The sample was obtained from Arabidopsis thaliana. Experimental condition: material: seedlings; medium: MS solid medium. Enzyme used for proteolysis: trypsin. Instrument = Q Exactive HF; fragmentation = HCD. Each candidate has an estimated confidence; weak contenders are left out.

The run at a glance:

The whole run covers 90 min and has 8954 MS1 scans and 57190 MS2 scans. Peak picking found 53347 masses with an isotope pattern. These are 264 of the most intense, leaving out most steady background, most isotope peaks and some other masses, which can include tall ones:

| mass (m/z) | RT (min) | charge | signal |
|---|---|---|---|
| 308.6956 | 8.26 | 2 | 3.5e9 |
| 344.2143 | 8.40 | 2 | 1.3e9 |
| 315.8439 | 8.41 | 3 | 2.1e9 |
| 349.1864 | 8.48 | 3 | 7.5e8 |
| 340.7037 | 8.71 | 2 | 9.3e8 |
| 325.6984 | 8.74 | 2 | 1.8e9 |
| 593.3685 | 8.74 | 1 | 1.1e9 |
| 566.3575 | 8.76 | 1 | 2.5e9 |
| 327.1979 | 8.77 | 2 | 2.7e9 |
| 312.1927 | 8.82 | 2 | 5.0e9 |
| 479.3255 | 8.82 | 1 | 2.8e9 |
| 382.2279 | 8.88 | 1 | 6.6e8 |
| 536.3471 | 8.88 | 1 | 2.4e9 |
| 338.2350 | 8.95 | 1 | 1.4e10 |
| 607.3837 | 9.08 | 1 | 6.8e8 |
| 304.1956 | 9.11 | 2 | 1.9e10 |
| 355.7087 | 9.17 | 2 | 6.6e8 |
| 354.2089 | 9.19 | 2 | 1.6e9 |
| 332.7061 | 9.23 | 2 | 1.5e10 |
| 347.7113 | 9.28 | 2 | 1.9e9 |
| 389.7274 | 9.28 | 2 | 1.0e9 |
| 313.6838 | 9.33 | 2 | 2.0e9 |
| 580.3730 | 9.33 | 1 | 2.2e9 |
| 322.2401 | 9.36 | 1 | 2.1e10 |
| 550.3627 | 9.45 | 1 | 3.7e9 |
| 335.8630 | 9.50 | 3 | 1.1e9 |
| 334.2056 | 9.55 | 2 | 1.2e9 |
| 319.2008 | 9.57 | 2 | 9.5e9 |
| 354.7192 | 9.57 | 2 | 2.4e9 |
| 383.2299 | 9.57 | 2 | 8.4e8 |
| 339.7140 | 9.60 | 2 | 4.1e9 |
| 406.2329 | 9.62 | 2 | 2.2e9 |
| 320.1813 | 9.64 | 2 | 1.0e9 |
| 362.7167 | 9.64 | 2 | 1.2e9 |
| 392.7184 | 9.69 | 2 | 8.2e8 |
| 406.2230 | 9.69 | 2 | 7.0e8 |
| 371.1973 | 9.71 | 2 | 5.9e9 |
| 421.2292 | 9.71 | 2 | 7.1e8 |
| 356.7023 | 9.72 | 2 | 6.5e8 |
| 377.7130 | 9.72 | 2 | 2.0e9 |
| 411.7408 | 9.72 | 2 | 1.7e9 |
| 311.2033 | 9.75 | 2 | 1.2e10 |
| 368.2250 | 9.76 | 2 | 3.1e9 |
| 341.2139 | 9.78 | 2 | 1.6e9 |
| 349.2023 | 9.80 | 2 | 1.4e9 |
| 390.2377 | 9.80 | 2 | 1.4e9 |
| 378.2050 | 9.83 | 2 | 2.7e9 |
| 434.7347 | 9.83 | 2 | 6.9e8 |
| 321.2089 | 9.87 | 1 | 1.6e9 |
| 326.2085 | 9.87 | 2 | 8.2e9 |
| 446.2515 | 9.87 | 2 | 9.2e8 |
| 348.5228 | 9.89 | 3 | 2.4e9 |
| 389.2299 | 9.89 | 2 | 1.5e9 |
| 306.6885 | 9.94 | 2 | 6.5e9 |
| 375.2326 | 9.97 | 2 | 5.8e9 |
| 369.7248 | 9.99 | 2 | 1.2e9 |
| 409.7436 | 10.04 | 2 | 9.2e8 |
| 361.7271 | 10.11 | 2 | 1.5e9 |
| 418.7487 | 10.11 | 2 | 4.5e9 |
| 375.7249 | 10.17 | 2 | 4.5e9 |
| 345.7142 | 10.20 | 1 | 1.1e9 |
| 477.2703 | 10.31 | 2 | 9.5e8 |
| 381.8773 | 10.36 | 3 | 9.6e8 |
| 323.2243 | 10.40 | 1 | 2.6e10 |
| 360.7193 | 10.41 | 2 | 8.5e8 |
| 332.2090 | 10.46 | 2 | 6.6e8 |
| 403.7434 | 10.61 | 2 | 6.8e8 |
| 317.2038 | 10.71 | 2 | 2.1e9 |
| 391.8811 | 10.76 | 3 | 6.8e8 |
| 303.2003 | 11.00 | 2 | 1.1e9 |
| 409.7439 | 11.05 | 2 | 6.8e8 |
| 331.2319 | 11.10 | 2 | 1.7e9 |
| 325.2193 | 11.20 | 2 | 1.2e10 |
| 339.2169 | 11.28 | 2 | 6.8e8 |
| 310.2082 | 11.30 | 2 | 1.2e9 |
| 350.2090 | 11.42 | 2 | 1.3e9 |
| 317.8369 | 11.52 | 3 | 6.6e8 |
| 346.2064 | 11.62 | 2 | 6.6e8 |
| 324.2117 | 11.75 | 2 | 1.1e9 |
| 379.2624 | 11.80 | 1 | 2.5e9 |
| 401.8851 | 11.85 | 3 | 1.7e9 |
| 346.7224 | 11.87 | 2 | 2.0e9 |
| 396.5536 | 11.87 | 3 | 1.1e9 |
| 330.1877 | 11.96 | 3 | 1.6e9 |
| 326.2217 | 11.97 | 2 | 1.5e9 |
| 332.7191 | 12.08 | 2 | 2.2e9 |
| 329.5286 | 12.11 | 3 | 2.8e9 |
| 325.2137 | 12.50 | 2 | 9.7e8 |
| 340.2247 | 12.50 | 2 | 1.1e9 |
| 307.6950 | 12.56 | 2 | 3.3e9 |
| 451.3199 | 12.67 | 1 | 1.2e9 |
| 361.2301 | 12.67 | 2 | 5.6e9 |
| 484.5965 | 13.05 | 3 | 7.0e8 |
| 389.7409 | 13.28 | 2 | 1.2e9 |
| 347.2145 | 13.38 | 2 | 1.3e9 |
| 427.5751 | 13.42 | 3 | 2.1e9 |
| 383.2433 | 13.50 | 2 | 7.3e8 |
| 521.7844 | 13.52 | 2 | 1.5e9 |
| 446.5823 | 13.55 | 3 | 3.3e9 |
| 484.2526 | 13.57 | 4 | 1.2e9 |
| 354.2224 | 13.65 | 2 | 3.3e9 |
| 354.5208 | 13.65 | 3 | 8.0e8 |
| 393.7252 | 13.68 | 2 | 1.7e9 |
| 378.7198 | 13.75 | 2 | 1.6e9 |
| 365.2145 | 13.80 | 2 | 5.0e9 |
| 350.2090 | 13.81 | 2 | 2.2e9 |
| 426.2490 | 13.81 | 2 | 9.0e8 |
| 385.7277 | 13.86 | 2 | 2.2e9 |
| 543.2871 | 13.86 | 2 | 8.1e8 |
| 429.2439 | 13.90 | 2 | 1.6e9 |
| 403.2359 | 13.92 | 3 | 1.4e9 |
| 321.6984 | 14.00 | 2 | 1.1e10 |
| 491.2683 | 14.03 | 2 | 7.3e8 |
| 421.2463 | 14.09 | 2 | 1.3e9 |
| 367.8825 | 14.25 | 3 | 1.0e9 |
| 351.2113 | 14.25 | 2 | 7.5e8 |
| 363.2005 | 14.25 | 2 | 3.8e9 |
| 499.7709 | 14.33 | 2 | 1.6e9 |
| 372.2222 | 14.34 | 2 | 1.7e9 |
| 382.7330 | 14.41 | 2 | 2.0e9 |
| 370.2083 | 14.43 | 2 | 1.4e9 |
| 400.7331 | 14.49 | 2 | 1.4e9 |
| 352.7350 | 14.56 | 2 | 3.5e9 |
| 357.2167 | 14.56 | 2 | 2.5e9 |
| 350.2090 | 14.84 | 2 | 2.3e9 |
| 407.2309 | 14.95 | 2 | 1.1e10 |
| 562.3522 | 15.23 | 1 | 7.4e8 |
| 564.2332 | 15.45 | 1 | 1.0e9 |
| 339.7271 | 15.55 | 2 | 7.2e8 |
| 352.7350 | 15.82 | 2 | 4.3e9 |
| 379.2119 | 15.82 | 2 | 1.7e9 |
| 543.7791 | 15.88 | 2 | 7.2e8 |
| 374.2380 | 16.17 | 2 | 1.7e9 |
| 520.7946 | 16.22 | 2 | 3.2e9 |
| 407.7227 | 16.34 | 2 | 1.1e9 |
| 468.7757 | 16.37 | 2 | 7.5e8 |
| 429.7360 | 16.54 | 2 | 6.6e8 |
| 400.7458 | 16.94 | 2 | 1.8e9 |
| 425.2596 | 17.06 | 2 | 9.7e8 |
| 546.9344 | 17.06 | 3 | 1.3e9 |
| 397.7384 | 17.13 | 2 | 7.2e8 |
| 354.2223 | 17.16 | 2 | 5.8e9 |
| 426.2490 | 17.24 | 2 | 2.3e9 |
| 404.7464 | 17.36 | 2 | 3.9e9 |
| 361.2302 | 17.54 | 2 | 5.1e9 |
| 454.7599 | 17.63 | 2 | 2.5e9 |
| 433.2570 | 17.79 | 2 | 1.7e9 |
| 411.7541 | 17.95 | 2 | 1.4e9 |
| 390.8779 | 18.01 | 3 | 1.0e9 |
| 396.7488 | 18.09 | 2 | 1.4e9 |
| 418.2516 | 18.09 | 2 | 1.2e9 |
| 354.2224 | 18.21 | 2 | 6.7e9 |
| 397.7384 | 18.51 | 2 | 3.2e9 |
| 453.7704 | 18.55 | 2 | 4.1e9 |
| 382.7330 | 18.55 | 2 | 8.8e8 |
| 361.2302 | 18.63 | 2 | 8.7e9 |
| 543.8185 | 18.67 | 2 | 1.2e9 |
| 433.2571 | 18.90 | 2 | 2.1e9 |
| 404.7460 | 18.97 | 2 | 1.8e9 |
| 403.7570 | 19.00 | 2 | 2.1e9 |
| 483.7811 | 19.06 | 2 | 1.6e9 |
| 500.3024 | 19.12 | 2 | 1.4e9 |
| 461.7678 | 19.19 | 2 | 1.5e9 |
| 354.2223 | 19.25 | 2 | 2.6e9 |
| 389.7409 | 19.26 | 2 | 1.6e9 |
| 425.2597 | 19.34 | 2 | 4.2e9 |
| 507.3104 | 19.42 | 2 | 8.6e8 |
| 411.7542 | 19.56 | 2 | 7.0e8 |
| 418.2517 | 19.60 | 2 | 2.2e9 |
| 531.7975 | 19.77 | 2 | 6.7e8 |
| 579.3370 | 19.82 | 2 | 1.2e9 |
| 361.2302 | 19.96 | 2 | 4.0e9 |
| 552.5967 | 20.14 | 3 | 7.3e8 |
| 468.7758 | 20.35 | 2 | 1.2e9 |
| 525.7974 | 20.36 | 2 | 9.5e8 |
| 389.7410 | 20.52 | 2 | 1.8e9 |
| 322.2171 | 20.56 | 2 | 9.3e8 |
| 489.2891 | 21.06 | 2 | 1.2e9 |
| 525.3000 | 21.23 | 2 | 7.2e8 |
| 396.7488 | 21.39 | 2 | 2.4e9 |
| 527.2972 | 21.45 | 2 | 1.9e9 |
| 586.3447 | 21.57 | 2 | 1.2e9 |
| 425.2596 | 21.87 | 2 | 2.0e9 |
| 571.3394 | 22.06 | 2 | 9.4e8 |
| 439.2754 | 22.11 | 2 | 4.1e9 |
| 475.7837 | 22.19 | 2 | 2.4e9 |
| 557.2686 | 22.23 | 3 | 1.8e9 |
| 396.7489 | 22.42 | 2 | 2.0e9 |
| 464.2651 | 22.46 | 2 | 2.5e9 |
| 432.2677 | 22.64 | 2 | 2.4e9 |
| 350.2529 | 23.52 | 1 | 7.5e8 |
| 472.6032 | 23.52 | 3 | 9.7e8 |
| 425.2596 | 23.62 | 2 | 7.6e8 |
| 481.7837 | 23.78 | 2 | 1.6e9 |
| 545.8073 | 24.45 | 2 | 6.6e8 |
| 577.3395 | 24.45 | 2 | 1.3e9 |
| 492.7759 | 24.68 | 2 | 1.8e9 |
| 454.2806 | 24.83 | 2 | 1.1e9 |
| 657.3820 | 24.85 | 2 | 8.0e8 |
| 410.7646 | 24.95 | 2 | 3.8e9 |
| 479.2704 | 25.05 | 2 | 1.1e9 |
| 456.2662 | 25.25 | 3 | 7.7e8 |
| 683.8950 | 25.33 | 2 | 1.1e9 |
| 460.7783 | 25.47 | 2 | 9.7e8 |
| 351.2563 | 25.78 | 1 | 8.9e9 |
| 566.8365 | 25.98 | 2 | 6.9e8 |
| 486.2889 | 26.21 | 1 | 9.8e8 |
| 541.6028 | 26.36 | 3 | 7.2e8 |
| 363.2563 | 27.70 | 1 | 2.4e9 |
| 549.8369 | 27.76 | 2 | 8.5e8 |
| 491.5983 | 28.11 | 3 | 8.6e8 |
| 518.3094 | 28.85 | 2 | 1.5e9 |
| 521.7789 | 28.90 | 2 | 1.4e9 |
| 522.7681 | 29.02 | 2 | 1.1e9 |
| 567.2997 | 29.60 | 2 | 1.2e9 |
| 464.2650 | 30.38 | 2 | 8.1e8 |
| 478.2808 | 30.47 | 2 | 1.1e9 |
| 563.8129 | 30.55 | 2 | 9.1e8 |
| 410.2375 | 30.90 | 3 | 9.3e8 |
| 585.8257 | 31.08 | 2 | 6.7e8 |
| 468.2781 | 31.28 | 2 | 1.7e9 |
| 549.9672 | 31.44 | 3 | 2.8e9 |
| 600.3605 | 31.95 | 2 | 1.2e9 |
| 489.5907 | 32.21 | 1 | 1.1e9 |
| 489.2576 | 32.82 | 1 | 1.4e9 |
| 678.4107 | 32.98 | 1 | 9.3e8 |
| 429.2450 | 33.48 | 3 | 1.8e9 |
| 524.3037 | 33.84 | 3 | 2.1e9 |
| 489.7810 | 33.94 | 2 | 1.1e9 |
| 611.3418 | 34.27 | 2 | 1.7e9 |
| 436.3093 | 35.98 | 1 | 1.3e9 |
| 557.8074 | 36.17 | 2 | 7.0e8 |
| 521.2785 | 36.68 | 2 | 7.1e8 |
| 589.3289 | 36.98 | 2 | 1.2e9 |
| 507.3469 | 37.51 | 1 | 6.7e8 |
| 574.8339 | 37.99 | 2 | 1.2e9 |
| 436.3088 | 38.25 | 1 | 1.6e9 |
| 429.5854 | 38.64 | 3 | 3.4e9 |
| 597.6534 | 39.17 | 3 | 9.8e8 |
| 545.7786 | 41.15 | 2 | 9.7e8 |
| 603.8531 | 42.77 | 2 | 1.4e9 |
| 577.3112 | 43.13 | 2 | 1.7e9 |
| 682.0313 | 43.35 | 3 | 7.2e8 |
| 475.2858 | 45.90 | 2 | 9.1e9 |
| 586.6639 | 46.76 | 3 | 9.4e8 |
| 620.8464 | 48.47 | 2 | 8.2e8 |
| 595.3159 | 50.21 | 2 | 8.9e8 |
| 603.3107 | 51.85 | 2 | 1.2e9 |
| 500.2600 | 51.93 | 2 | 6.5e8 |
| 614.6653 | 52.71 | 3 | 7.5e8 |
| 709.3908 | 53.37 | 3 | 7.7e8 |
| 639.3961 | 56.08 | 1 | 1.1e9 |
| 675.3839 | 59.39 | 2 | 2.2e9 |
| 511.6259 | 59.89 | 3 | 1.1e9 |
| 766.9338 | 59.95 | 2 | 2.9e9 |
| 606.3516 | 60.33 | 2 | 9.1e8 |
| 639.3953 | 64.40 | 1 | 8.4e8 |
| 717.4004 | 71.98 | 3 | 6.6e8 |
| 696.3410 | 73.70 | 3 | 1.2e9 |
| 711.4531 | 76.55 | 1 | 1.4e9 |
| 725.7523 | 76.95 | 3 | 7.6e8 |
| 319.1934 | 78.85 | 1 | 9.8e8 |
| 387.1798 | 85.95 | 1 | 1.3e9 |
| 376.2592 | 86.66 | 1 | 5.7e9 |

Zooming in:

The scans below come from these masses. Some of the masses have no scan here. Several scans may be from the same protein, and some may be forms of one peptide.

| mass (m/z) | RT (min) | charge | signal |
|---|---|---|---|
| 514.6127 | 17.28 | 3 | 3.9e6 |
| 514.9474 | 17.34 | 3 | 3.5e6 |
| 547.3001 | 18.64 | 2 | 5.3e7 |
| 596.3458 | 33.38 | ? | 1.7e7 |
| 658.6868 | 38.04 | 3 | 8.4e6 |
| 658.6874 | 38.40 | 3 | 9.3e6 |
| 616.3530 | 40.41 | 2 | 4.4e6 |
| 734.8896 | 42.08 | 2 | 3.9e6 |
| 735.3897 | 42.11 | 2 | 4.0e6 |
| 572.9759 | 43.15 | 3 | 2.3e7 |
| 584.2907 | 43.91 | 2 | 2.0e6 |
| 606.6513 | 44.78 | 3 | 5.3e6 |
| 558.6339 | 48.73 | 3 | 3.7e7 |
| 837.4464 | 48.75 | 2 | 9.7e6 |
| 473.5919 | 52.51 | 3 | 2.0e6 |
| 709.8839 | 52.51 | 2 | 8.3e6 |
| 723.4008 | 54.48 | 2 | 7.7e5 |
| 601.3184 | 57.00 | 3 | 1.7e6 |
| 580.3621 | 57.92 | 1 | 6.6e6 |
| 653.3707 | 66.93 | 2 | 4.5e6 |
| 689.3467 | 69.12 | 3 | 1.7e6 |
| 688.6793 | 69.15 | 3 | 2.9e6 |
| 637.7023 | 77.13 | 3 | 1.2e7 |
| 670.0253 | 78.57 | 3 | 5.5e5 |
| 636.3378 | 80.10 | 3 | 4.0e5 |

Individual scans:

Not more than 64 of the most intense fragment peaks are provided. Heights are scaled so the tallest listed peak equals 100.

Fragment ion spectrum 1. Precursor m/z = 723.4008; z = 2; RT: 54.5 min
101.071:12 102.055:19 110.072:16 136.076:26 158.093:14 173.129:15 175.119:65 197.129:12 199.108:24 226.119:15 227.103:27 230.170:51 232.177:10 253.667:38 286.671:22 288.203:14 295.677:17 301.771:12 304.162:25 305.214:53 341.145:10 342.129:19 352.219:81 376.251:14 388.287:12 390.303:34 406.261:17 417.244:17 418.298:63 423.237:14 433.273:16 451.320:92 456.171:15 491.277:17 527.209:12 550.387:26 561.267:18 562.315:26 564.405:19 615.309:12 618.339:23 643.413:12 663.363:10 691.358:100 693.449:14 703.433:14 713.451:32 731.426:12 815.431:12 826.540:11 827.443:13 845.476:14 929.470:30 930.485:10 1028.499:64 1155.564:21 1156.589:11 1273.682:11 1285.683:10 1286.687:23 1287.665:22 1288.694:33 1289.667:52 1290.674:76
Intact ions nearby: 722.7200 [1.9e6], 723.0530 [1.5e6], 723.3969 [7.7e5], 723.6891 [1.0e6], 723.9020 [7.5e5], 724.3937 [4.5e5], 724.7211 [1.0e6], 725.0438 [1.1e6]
Peaks accounted for: 175.119 [y1]; 304.162 [y2]; 561.267 [y4]; 1028.499 [y8]; 418.298 [b1]; 643.413 [b3]; 158.093 [y1-NH3]; 390.303 [a1]; 101.071 [Imm-Q]; 102.055 [Imm-E]; 305.214 [tag ion]
Best candidate: [TMTpro]-LPQLEQEER (likely)

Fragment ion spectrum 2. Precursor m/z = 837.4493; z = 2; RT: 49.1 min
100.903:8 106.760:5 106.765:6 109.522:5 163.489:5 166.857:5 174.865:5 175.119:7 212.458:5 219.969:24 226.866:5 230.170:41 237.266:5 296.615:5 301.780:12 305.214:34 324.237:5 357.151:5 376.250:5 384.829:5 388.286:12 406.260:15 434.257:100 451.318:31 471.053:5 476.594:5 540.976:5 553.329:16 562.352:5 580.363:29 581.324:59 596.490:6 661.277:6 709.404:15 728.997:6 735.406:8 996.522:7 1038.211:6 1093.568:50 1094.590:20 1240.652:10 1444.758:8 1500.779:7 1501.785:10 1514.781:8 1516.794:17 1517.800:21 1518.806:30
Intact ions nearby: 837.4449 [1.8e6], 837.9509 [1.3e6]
Peaks accounted for: 451.318 [y1]; 580.363 [y2]; 709.404 [y3]; 996.522 [y6]; 1093.568 [y7]; 1240.652 [y8]; 434.257 [b1]; 581.324 [b2]; 735.406 [b4]; 562.352 [y2-H2O]; 406.260 [a1]; 553.329 [a2]; 305.214 [tag ion]
Best candidate: [TMTpro]-EFPGTEEEK[TMTpro] (confident)

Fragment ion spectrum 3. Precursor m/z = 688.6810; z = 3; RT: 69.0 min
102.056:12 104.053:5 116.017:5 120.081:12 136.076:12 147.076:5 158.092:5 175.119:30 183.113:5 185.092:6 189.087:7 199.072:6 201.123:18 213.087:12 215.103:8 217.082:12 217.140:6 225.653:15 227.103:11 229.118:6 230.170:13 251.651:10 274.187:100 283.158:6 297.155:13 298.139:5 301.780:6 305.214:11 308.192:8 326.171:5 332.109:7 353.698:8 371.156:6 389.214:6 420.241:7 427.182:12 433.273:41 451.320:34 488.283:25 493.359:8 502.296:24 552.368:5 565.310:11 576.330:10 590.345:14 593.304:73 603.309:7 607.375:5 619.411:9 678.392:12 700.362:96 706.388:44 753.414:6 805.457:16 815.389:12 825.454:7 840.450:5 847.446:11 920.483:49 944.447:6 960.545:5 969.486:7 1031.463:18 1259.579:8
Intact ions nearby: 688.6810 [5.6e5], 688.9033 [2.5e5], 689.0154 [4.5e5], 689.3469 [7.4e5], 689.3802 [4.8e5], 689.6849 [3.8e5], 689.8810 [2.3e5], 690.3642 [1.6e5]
Peaks accounted for: 175.119 [y1]; 274.187 [y2]; 389.214 [y3]; 488.283 [y4]; 603.309 [y5]; 700.362 [y6]; 815.389 [y7]; 1031.463 [y9]; 1259.579 [y11]; 433.273 [b1]; 593.304 [b2]; 706.388 [b3]; 805.457 [b4]; 920.483 [b5]; 158.092 [y1-NH3]; 565.310 [a2]; 678.392 [a3]; 183.113 [LS-H2O internal]; 185.092 [DP-CO internal]; 189.087 [SE-CO internal]; 199.072 [SE-H2O internal]; 201.123 [LS internal]; 213.087 [DP internal]; 215.103 [VD internal]; 217.082 [SE internal]; 229.118 [DL internal]; 332.109 [SED internal]; 427.182 [DPDV internal]; 102.056 [Imm-E]; 305.214 [tag ion]
Best candidate: [TMTpro]-QC[Carbamidomethyl]LVDLSEDPDVDVR (confident)

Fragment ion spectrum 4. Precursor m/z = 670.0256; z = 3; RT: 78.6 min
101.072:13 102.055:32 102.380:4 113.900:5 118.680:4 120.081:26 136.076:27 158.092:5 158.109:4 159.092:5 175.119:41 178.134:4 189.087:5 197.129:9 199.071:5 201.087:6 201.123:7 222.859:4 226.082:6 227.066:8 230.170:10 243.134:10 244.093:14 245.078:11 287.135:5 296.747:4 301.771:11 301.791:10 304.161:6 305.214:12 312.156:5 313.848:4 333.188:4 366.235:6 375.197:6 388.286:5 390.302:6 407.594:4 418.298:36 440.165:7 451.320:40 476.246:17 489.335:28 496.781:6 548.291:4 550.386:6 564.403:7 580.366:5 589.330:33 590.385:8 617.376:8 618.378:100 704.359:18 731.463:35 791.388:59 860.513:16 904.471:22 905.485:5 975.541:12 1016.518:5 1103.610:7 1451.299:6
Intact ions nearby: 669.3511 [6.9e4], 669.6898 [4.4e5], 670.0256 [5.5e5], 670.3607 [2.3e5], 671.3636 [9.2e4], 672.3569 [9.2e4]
Peaks accounted for: 175.119 [y1]; 304.161 [y2]; 375.197 [y3]; 476.246 [y4]; 589.330 [y5]; 704.359 [y6]; 791.388 [y7]; 904.471 [y8]; 418.298 [b1]; 489.335 [b2]; 618.378 [b3]; 731.463 [b4]; 860.513 [b5]; 975.541 [b6]; 158.092 [y1-NH3]; 287.135 [y2-NH3]; 390.302 [a1]; 590.385 [a3]; 201.087 [AE internal]; 201.123 [LS internal]; 227.066 [ED-H2O internal]; 243.134 [EL internal]; 244.093 [DQ internal]; 245.078 [ED internal]; 101.072 [Imm-Q]; 102.055 [Imm-E]; 305.214 [tag ion]
Best candidate: [TMTpro]-IAELEDQLSDLTAER at M+1 (confident)

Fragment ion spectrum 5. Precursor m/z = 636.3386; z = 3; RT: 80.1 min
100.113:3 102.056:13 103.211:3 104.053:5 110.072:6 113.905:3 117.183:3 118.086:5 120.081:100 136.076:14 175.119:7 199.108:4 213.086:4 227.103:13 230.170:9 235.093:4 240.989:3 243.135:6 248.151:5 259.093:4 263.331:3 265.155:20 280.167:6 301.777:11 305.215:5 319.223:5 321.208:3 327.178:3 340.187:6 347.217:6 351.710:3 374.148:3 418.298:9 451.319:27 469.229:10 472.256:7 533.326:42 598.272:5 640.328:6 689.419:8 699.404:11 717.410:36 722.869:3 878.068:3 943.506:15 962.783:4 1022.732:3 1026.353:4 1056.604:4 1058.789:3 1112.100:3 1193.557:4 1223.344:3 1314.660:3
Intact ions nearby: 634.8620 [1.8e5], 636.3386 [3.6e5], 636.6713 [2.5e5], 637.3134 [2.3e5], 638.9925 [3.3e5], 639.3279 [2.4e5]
Peaks accounted for: 118.086 [y1]; 265.155 [y2]; 418.298 [b1]; 533.326 [b2]; 717.410 [b4]; 943.506 [b6]; 699.404 [b4-H2O]; 689.419 [a4]; 199.108 [PE-CO internal]; 213.086 [DP internal]; 227.103 [PE internal]; 243.135 [EL internal]; 259.093 [EE internal]; 340.187 [PEL internal]; 469.229 [PELE internal]; 598.272 [PELEE internal]; 102.056 [Imm-E]; 120.081 [Imm-F]; 305.215 [tag ion]
Best candidate: [TMTpro]-LDPSPELEEASGIFV (confident)

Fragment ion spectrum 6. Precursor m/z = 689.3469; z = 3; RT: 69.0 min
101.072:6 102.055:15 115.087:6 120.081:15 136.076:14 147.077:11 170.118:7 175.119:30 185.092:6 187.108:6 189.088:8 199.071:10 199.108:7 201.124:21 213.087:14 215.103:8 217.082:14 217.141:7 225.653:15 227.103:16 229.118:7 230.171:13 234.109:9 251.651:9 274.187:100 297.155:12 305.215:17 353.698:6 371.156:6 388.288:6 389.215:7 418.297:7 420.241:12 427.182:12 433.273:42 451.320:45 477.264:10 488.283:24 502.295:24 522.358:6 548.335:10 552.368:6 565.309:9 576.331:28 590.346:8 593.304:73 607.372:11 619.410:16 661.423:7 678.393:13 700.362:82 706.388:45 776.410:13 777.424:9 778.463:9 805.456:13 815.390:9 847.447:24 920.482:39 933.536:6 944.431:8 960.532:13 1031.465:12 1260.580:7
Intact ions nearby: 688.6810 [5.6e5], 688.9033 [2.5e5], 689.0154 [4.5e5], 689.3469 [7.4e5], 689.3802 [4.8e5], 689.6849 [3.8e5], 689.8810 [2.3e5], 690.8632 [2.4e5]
Peaks accounted for: 175.119 [y1]; 274.187 [y2]; 389.215 [y3]; 488.283 [y4]; 700.362 [y6]; 815.390 [y7]; 944.431 [y8]; 1031.465 [y9]; 433.273 [b1]; 593.304 [b2]; 706.388 [b3]; 805.456 [b4]; 920.482 [b5]; 565.309 [a2]; 678.393 [a3]; 185.092 [DP-CO internal]; 187.108 [VD-CO internal]; 189.088 [SE-CO internal]; 199.071 [SE-H2O internal]; 201.124 [LS internal]; 213.087 [DP internal]; 215.103 [VD internal]; 217.082 [SE internal]; 229.118 [DL internal]; 427.182 [DPDV internal]; 101.072 [Imm-Q]; 102.055 [Imm-E]; 305.215 [tag ion]
Best candidate: [TMTpro]-QC[Carbamidomethyl]LVDLSEDPDVDVR at M+2 (confident)

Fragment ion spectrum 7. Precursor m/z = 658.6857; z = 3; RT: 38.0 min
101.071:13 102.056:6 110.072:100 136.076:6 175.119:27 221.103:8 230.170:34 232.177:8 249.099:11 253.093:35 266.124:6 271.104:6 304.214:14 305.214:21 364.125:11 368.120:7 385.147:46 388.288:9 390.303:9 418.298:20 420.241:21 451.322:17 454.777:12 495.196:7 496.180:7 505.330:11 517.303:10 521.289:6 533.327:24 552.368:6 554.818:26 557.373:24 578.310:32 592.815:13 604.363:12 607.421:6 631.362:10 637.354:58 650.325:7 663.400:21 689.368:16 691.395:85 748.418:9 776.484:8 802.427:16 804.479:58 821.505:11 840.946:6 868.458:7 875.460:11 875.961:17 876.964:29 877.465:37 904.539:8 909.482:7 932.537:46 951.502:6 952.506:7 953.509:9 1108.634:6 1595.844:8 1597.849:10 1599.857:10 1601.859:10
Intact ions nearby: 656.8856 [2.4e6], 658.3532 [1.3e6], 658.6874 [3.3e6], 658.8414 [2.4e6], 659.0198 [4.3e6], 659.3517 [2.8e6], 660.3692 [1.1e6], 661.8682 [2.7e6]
Peaks accounted for: 175.119 [y1]; 607.421 [y2]; 304.214 [y2++]; 454.777 [y5++]; 1108.634 [y7]; 554.818 [y7++]; 418.298 [b1]; 533.327 [b2]; 604.363 [b3]; 802.427 [b5-CH4SO]; 390.303 [a1]; 505.330 [a2]; 637.354 [prec-CH4SO+++]; 102.056 [Imm-E]; 305.214 [tag ion]
Best candidate: [TMTpro]-LDAM[Oxidation]DAETAEK[TMTpro]R (probable)

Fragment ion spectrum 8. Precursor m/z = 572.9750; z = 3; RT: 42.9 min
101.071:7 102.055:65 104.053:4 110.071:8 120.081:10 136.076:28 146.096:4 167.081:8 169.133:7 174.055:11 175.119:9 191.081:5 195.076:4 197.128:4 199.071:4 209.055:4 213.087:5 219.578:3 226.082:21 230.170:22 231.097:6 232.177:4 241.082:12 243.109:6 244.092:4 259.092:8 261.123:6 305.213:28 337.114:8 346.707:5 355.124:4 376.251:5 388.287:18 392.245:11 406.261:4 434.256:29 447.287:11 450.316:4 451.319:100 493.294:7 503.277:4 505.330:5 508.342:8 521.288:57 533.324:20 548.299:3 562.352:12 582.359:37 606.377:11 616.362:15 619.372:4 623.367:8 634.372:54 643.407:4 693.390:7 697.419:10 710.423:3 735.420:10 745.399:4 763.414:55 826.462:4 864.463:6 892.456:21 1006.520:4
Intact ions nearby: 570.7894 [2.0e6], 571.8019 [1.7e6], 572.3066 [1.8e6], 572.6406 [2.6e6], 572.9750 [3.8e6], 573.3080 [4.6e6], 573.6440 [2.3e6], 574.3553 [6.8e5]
Peaks accounted for: 451.319 [y1]; 582.359 [y2]; 710.423 [y3]; 392.245 [b1]; 521.288 [b2]; 634.372 [b3]; 763.414 [b4]; 892.456 [b5]; 693.390 [y3-NH3]; 503.277 [b2-H2O]; 616.362 [b3-H2O]; 745.399 [b4-H2O]; 493.294 [a2]; 606.377 [a3]; 735.420 [a4]; 864.463 [a5]; 226.082 [EN-H2O internal]; 231.097 [EE-CO internal]; 241.082 [EE-H2O internal]; 243.109 [NQ internal]; 244.092 [EN internal]; 259.092 [EE internal]; 101.071 [Imm-Q]; 102.055 [Imm-E]; 104.053 [Imm-M]; 305.213 [tag ion]
Best candidate: [TMTpro]-SELEENQMK[TMTpro] at M+1 (probable)

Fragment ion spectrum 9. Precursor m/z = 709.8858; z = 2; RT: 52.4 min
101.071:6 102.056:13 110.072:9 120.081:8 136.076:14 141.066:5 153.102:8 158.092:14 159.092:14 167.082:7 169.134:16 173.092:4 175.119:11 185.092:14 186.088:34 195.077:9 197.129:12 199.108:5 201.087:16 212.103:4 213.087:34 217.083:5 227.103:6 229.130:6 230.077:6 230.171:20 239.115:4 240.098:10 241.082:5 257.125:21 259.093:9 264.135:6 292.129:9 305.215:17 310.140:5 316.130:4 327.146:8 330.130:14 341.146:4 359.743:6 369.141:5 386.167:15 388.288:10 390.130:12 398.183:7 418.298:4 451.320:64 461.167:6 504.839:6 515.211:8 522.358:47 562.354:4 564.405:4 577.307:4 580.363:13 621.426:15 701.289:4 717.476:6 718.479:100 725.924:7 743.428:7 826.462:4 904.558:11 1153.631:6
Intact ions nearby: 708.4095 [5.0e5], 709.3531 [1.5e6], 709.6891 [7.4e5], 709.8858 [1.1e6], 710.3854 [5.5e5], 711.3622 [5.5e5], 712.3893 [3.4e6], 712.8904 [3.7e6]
Peaks accounted for: 451.320 [y1]; 522.358 [y2]; 621.426 [y3]; 718.479 [y4]; 904.558 [y5]; 186.088 [b2]; 257.125 [b3]; 386.167 [b4]; 515.211 [b5]; 701.289 [b6]; 239.115 [b3-H2O]; 240.098 [b3-NH3]; 369.141 [b4-NH3]; 158.092 [a2]; 229.130 [a3]; 169.134 [PV-CO internal]; 173.092 [AE-CO internal]; 197.129 [PV internal]; 201.087 [AE internal]; 241.082 [EE-H2O internal]; 259.093 [EE internal]; 316.130 [EW internal]; 330.130 [AEE internal]; 102.056 [Imm-E]; 159.092 [Imm-W]; 305.215 [tag ion]
Best candidate: NAAEEWPVAK[TMTpro] (confident)

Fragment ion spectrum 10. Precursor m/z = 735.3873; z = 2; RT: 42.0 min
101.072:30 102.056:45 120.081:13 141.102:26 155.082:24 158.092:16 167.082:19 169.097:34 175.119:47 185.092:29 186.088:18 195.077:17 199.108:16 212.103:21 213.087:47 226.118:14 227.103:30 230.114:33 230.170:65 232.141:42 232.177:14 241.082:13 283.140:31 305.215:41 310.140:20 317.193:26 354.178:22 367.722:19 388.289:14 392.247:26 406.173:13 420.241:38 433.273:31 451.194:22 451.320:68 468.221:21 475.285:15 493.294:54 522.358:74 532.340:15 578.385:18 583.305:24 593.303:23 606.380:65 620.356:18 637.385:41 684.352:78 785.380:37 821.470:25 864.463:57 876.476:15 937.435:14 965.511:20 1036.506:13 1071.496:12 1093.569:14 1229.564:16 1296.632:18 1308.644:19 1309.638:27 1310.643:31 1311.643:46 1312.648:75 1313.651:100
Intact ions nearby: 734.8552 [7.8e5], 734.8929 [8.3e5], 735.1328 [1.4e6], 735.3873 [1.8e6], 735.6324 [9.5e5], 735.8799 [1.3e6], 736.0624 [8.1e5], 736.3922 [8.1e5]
Peaks accounted for: 175.119 [y1]; 317.193 [y3]; 593.303 [y5]; 937.435 [y8]; 1036.506 [y9]; 433.273 [b1]; 532.340 [b2]; 876.476 [b5]; 158.092 [y1-NH3]; 101.072 [Imm-Q]; 102.056 [Imm-E]; 120.081 [Imm-F]; 305.215 [tag ion]
Best candidate: [TMTpro]-QVSQEFEAAR at M+1 (likely)

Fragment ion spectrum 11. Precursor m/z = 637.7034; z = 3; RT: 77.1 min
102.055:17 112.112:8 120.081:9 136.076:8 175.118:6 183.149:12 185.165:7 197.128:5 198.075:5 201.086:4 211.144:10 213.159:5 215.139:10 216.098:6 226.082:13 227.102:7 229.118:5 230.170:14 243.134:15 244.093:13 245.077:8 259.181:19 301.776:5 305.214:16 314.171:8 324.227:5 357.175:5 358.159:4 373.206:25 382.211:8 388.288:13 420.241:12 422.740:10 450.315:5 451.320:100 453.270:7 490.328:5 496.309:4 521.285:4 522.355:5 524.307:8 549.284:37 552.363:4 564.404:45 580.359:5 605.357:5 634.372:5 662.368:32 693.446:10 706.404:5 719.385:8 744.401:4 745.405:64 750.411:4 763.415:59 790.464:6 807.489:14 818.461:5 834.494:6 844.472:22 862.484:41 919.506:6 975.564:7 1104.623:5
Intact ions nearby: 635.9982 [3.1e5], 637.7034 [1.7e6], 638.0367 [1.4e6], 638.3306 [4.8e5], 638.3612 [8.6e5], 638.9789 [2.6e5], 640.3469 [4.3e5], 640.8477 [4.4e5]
Peaks accounted for: 451.320 [y1]; 564.404 [y2]; 693.446 [y3]; 807.489 [y4]; 420.241 [b1]; 549.284 [b2]; 662.368 [b3]; 763.415 [b4]; 862.484 [b5]; 975.564 [b6]; 790.464 [y4-NH3]; 919.506 [y5-NH3]; 745.405 [b4-H2O]; 844.472 [b5-H2O]; 521.285 [a2]; 634.372 [a3]; 834.494 [a5]; 185.165 [VL-CO internal]; 197.128 [IT-H2O internal]; 213.159 [VL internal]; 215.139 [IT internal]; 216.098 [EN-CO internal]; 226.082 [EN-H2O internal]; 243.134 [EI internal]; 244.093 [EN internal]; 357.175 [LEN internal]; 102.055 [Imm-E]; 305.214 [tag ion]
Best candidate: [TMTpro]-DEITVLENELK[TMTpro] (confident)

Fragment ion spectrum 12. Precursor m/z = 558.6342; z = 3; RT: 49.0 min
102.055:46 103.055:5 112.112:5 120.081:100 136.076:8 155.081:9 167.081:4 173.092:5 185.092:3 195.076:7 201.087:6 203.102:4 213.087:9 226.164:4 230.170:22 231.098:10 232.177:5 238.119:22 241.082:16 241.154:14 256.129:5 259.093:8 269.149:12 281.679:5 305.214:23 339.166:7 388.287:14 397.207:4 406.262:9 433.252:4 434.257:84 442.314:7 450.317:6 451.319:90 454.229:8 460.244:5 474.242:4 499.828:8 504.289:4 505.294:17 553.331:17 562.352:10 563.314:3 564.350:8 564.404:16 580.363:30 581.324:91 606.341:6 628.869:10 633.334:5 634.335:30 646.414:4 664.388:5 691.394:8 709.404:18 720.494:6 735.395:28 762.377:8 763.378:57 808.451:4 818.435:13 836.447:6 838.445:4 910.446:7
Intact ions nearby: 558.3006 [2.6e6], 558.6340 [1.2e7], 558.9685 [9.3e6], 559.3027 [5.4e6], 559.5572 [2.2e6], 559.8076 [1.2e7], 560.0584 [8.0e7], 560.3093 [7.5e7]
Same neutral mass as scan 2, at another charge and at about the same time. Recurring here: that scan's b1, b2, b4, y1, y2 and y3.
Peaks accounted for: 451.319 [y1]; 226.164 [y1++]; 580.363 [y2]; 709.404 [y3]; 838.445 [y4]; 434.257 [b1]; 581.324 [b2]; 735.395 [b4]; 836.447 [b5]; 562.352 [y2-H2O]; 281.679 [y2-H2O++]; 691.394 [y3-H2O]; 563.314 [b2-H2O]; 818.435 [b5-H2O]; 406.262 [a1]; 553.331 [a2]; 808.451 [a5]; 155.081 [PG internal]; 203.102 [TE-CO internal]; 213.087 [TE-H2O internal]; 231.098 [TE internal]; 238.119 [PGT-H2O internal]; 241.082 [EE-H2O internal]; 256.129 [PGT internal]; 259.093 [EE internal]; 102.055 [Imm-E]; 120.081 [Imm-F]; 305.214 [tag ion]
Best candidate: [TMTpro]-EFPGTEEEK[TMTpro] (confident)

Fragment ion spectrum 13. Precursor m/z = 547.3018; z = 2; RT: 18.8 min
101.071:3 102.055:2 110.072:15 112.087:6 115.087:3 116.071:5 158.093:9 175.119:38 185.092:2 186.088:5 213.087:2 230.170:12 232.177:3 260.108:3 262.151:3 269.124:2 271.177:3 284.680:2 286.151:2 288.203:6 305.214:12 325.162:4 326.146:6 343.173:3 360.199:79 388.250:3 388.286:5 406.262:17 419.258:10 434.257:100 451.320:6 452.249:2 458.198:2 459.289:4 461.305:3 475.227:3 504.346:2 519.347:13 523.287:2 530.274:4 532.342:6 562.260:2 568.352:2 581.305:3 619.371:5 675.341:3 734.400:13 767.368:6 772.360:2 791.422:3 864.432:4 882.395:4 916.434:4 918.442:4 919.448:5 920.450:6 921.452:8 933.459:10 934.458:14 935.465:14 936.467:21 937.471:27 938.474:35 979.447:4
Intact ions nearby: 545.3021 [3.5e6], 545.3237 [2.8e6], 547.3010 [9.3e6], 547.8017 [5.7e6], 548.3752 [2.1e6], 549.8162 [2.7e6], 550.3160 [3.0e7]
Peaks accounted for: 175.119 [y1]; 360.199 [y3]; 475.227 [y4]; 562.260 [y5]; 675.341 [y6]; 419.258 [b1]; 532.342 [b2]; 619.371 [b3]; 734.400 [b4]; 791.422 [b5]; 158.093 [y1-NH3]; 286.151 [y2-NH3]; 343.173 [y3-NH3]; 458.198 [y4-NH3]; 504.346 [a2]; 101.071 [Imm-Q]; 112.087 [Imm-R-NH3]; 305.214 [tag ion]
Best candidate: [TMTpro]-NLSDGQR (confident)

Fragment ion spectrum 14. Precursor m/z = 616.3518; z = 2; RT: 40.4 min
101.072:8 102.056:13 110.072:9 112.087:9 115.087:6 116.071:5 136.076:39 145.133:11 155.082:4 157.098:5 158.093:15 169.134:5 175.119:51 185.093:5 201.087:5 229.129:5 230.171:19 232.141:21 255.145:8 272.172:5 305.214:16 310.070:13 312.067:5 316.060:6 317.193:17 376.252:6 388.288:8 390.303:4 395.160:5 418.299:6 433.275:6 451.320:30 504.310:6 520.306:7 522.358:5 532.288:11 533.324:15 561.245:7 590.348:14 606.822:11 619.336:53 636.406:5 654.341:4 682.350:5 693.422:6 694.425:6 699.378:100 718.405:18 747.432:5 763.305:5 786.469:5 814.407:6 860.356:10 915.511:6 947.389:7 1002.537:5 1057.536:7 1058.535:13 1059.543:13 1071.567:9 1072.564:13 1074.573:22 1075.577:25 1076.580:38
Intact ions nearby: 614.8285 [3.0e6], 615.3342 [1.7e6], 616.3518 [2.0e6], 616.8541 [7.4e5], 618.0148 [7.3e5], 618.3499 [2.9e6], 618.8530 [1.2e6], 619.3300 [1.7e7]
Peaks accounted for: 175.119 [y1]; 317.193 [y3]; 699.378 [y7]; 814.407 [y8]; 418.299 [b1]; 533.324 [b2]; 590.348 [b3]; 786.469 [b5]; 915.511 [b6]; 158.093 [y1-NH3]; 229.129 [y2-NH3]; 682.350 [y7-NH3]; 390.303 [a1]; 102.056 [Imm-E]; 112.087 [Imm-R-NH3]; 305.214 [tag ion]
Best candidate: [TMTpro]-LDGPVEAAR (confident)

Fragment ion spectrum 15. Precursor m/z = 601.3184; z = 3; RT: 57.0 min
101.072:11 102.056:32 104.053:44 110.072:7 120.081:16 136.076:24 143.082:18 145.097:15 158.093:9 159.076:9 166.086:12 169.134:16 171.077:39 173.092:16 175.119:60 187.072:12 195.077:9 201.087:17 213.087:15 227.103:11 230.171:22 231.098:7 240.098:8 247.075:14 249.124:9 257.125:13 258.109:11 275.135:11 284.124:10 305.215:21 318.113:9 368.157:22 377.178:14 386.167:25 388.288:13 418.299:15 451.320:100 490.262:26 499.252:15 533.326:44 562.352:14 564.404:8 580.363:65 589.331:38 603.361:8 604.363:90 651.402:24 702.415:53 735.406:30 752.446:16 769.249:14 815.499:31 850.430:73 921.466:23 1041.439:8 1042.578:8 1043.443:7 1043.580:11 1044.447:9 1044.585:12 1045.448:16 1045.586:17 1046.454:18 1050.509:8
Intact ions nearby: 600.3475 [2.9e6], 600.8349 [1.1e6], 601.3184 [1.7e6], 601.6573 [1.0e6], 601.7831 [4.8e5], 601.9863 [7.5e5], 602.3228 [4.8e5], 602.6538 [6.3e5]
Relative to scan 7, the neutral mass is about 172.10 Da lighter. Shared peaks include that scan's b1, b2 and b3.
Peaks accounted for: 451.320 [y1]; 580.363 [y2]; 651.402 [y3]; 752.446 [y4]; 418.299 [b1]; 533.326 [b2]; 604.363 [b3]; 735.406 [b4]; 850.430 [b5]; 921.466 [b6]; 1050.509 [b7]; 562.352 [y2-H2O]; 318.113 [DAM internal]; 102.056 [Imm-E]; 104.053 [Imm-M]; 305.215 [tag ion]
Best candidate: [TMTpro]-LDAMDAETAEK[TMTpro] (probable)

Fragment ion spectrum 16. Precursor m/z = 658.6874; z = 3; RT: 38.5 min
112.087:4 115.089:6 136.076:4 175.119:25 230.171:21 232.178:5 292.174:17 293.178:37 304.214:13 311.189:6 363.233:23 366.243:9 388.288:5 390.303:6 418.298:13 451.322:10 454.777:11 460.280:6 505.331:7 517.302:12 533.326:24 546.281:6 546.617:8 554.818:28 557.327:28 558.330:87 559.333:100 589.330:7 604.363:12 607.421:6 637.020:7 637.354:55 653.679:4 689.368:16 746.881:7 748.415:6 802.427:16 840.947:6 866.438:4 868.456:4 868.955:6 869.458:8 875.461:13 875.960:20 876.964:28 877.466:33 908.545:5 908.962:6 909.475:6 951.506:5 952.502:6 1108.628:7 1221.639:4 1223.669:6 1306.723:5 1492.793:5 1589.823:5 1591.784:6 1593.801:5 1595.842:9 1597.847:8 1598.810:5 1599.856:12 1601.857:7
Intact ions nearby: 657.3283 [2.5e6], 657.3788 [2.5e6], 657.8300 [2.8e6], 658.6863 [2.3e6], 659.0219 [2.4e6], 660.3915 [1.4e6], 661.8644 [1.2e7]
Same precursor as scan 7. Shared peaks include that scan's b2, b3, y1, y2, y2++, y5++, y7 and y7++.
Peaks accounted for: 175.119 [y1]; 607.421 [y2]; 304.214 [y2++]; 908.545 [y5]; 454.777 [y5++]; 1108.628 [y7]; 554.818 [y7++]; 418.298 [b1]; 533.326 [b2]; 604.363 [b3]; 802.427 [b5-CH4SO]; 390.303 [a1]; 505.331 [a2]; 637.354 [prec-CH4SO+++]; 112.087 [Imm-R-NH3]
Best candidate: [TMTpro]-LDAM[Oxidation]DAETAEK[TMTpro]R (confident)

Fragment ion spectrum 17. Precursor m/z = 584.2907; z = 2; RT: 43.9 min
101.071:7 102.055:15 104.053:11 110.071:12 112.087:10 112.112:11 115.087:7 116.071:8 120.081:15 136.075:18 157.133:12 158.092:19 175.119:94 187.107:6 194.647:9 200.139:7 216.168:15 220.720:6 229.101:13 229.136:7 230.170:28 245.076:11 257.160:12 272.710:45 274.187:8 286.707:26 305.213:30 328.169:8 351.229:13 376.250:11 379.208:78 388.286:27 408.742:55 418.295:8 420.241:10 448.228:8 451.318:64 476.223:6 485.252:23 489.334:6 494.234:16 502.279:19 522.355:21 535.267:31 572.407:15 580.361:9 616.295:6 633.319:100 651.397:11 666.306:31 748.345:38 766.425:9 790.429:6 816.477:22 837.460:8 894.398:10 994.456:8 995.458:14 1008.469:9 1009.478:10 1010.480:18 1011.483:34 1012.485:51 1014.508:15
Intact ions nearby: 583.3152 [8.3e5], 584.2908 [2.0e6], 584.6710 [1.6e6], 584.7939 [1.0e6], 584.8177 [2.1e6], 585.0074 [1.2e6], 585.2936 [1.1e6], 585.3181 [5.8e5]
Peaks accounted for: 175.119 [y1]; 274.187 [y2]; 502.279 [y4]; 633.319 [y5]; 748.345 [y6]; 420.241 [b1]; 535.267 [b2]; 666.306 [b3]; 894.398 [b5]; 158.092 [y1-NH3]; 257.160 [y2-NH3]; 485.252 [y4-NH3]; 616.295 [y5-NH3]; 328.169 [PMV internal]; 104.053 [Imm-M]; 112.087 [Imm-R-NH3]; 305.213 [tag ion]
Best candidate: [TMTpro]-DDMPMVR (probable)

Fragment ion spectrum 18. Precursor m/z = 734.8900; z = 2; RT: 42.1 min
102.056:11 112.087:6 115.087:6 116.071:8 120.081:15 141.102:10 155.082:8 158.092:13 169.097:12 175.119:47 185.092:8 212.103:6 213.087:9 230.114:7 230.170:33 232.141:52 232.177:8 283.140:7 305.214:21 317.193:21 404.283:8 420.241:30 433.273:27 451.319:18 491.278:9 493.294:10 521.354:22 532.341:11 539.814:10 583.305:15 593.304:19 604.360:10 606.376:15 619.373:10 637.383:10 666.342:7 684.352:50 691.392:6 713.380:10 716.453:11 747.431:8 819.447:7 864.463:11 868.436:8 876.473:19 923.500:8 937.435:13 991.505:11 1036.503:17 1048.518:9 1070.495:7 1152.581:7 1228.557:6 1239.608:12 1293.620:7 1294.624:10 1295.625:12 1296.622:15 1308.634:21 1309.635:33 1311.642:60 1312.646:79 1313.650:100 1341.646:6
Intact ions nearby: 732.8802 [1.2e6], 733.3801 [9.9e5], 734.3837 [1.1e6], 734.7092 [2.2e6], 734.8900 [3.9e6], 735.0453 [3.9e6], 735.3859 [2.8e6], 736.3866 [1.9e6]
Peaks accounted for: 175.119 [y1]; 317.193 [y3]; 593.304 [y5]; 937.435 [y8]; 1036.503 [y9]; 433.273 [b1]; 532.341 [b2]; 619.373 [b3]; 747.431 [b4]; 876.473 [b5]; 1152.581 [b7]; 158.092 [y1-NH3]; 102.056 [Imm-E]; 112.087 [Imm-R-NH3]; 120.081 [Imm-F]; 305.214 [tag ion]
Best candidate: [TMTpro]-QVSQEFEAAR (confident)

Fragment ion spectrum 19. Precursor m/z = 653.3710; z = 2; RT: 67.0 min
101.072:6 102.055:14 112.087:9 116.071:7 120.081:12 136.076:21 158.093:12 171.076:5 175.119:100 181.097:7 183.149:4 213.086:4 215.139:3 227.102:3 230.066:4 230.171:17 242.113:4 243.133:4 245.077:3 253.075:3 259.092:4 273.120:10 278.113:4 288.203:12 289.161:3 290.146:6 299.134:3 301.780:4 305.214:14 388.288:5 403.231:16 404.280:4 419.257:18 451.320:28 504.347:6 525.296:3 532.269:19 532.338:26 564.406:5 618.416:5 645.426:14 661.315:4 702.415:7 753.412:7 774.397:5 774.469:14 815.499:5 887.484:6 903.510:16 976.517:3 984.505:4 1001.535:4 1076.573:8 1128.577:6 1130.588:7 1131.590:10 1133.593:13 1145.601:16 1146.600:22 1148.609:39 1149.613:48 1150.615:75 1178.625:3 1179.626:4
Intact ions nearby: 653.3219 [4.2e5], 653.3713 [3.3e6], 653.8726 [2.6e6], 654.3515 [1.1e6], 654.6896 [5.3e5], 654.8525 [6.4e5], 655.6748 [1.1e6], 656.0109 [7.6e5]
Peaks accounted for: 175.119 [y1]; 290.146 [y2]; 403.231 [y3]; 532.269 [y4]; 661.315 [y5]; 774.397 [y6]; 887.484 [y7]; 419.257 [b1]; 532.338 [b2]; 645.426 [b3]; 774.469 [b4]; 903.510 [b5]; 158.093 [y1-NH3]; 273.120 [y2-NH3]; 504.347 [a2]; 102.055 [Imm-E]; 112.087 [Imm-R-NH3]; 305.214 [tag ion]
Best candidate: [TMTpro]-NIIEEIDR (confident)

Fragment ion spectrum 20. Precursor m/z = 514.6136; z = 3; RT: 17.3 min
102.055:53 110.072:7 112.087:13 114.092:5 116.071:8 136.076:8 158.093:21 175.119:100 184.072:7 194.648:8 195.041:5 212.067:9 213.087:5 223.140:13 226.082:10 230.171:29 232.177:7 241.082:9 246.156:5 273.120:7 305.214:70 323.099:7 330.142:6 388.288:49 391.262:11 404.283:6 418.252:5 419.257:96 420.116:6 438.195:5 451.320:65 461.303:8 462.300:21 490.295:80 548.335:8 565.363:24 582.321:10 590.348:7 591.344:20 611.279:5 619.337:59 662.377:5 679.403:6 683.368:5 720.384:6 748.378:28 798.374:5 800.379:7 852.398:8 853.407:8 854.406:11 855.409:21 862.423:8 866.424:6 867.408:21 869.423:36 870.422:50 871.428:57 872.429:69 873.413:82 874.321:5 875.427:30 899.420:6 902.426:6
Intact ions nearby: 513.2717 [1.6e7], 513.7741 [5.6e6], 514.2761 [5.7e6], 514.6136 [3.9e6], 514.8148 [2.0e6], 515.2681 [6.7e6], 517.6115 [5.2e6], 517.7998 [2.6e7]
Peaks accounted for: 451.320 [y1]; 565.363 [y2]; 679.403 [y3]; 419.257 [b1]; 490.295 [b2]; 619.337 [b3]; 748.378 [b4]; 862.423 [b5]; 548.335 [y2-NH3]; 662.377 [y3-NH3]; 391.262 [a1]; 462.300 [a2]; 591.344 [a3]; 720.384 [a4]; 102.055 [Imm-E]; 305.214 [tag ion]
Best candidate: [TMTpro]-NAEENNNK[TMTpro] at M+1 (confident)

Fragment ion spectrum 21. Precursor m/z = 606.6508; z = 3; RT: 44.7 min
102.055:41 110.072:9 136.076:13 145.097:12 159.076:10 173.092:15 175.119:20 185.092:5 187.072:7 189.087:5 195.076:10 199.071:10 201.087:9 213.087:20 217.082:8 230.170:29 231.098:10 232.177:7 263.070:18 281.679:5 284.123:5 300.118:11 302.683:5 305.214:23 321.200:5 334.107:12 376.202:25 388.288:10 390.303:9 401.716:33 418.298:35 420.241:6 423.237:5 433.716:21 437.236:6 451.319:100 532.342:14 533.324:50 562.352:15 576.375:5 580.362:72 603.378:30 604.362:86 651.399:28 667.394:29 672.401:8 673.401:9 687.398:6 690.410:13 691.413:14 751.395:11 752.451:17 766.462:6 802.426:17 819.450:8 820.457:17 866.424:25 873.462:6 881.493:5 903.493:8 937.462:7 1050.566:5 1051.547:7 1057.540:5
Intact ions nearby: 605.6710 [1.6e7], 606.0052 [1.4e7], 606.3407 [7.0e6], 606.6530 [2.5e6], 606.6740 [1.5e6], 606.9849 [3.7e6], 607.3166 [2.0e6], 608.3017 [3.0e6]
Compared with scan 15, the neutral mass is about 16.00 Da heavier. Recurring here: that scan's b1, b2, b3, y1, y2, y3 and y4. Shifted by that mass: scan 15's b4 to 751.395, b5 to 866.424, b6 to 937.462.
Peaks accounted for: 451.319 [y1]; 580.362 [y2]; 651.399 [y3]; 752.451 [y4]; 881.493 [y5]; 418.298 [b1]; 533.324 [b2]; 604.362 [b3]; 751.395 [b4]; 866.424 [b5]; 937.462 [b6]; 562.352 [y2-H2O]; 281.679 [y2-H2O++]; 687.398 [b4-CH4SO]; 802.426 [b5-CH4SO]; 873.462 [b6-CH4SO]; 390.303 [a1]; 145.097 [TA-CO internal]; 159.076 [DA-CO internal]; 173.092 [TA internal]; 187.072 [DA internal]; 201.087 [AE internal]; 213.087 [ET-H2O internal]; 231.098 [ET internal]; 263.070 [M[Oxidation]D internal]; 334.107 [DAM[Oxidation] internal]; 102.055 [Imm-E]; 305.214 [tag ion]
Best candidate: [TMTpro]-LDAM[Oxidation]DAETAEK[TMTpro] (confident)

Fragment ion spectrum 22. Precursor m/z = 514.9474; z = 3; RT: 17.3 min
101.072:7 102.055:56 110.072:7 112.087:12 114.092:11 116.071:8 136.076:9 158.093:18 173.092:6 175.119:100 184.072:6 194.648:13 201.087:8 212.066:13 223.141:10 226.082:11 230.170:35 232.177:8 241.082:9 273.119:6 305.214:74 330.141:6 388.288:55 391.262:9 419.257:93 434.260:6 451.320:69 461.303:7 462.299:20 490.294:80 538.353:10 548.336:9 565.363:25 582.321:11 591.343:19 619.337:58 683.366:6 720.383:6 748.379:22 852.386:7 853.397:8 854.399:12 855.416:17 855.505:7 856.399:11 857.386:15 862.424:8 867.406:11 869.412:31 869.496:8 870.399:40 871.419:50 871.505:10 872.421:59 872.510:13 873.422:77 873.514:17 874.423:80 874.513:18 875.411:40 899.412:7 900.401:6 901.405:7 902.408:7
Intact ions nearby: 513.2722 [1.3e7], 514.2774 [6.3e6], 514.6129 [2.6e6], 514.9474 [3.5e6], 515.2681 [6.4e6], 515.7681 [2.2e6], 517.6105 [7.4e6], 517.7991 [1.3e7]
Peaks accounted for: 451.320 [y1]; 565.363 [y2]; 419.257 [b1]; 490.294 [b2]; 619.337 [b3]; 748.379 [b4]; 862.424 [b5]; 548.336 [y2-NH3]; 391.262 [a1]; 462.299 [a2]; 591.343 [a3]; 720.383 [a4]; 102.055 [Imm-E]; 305.214 [tag ion]
Best candidate: [TMTpro]-NAEENNNK[TMTpro] at M+2 (confident)

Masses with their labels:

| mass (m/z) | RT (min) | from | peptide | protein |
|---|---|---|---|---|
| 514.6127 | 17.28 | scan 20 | [TMTpro]-NAEENNNK[TMTpro] at M+1 | PPI1 |
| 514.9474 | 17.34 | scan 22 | [TMTpro]-NAEENNNK[TMTpro] at M+2 | PPI1 |
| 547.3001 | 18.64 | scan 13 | [TMTpro]-NLSDGQR | ABCF1 |
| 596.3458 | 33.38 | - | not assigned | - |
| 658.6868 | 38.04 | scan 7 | [TMTpro]-LDAM[Oxidation]DAETAEK[TMTpro]R | ABCF1 |
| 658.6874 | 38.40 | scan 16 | [TMTpro]-LDAM[Oxidation]DAETAEK[TMTpro]R | ABCF1 |
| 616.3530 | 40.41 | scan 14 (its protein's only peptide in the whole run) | [TMTpro]-LDGPVEAAR | SIN-like family protein (Q9FGZ3) (rests on one peptide) |
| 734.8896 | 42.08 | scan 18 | [TMTpro]-QVSQEFEAAR | SMC1 |
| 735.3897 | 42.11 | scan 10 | [TMTpro]-QVSQEFEAAR at M+1 (uncertain) | SMC1, if the peptide is right |
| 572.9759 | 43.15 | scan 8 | [TMTpro]-SELEENQMK[TMTpro] at M+1 | ABCF1 |
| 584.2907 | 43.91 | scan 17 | [TMTpro]-DDMPMVR | PP2AA1 (or a close relative) |
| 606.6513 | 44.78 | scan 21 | [TMTpro]-LDAM[Oxidation]DAETAEK[TMTpro] | ABCF1 |
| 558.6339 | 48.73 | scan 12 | [TMTpro]-EFPGTEEEK[TMTpro] | ABCF1 |
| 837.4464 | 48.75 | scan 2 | [TMTpro]-EFPGTEEEK[TMTpro] | ABCF1 |
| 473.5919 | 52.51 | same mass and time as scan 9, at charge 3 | NAAEEWPVAK[TMTpro] | PPI1 |
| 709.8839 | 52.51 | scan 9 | NAAEEWPVAK[TMTpro] | PPI1 |
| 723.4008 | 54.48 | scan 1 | [TMTpro]-LPQLEQEER (uncertain) | SMC1, if the peptide is right |
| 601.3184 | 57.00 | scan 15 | [TMTpro]-LDAMDAETAEK[TMTpro] | ABCF1 |
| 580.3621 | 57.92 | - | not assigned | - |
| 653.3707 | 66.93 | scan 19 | [TMTpro]-NIIEEIDR | SMC1 |
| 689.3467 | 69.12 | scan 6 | [TMTpro]-QC[Carbamidomethyl]LVDLSEDPDVDVR at M+2 | PP2AA1 |
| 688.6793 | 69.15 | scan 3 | [TMTpro]-QC[Carbamidomethyl]LVDLSEDPDVDVR | PP2AA1 |
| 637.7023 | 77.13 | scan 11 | [TMTpro]-DEITVLENELK[TMTpro] | PPI1 |
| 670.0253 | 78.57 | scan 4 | [TMTpro]-IAELEDQLSDLTAER at M+1 | SMC1 |
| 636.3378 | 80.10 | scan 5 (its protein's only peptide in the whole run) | [TMTpro]-LDPSPELEEASGIFV | CLH1 (rests on one peptide) |

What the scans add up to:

- Scans 2, 7, 8, 12, 13, 15, 16 and 21: 5 peptides of ABC transporter F family member 1 (ABCF1, Q9FJH6). These scans cover residues 180-191, 302-310, 469-477 and 498-504 of its 595 residues.
- Scans 3, 6 and 17: 2 peptides of Serine/threonine-protein phosphatase 2A 65 kDa regulatory subunit A alpha isoform (PP2AA1, Q38845). These scans cover residues 174-180 and 556-570 of its 588 residues. 1 of the peptides could also come from a close relative.
- Scans 4, 18 and 19: 3 peptides of Structural maintenance of chromosomes protein 1 (SMC1, Q6Q1P4). These scans cover residues 483-497, 740-747 and 1017-1026 of its 1218 residues. Scans 1 and 10 may belong here too.
- Scans 9, 11, 20 and 22: 3 peptides of Proton pump-interactor 1 (PPI1, O23144). These scans cover residues 49-56, 65-74 and 277-287 of its 612 residues.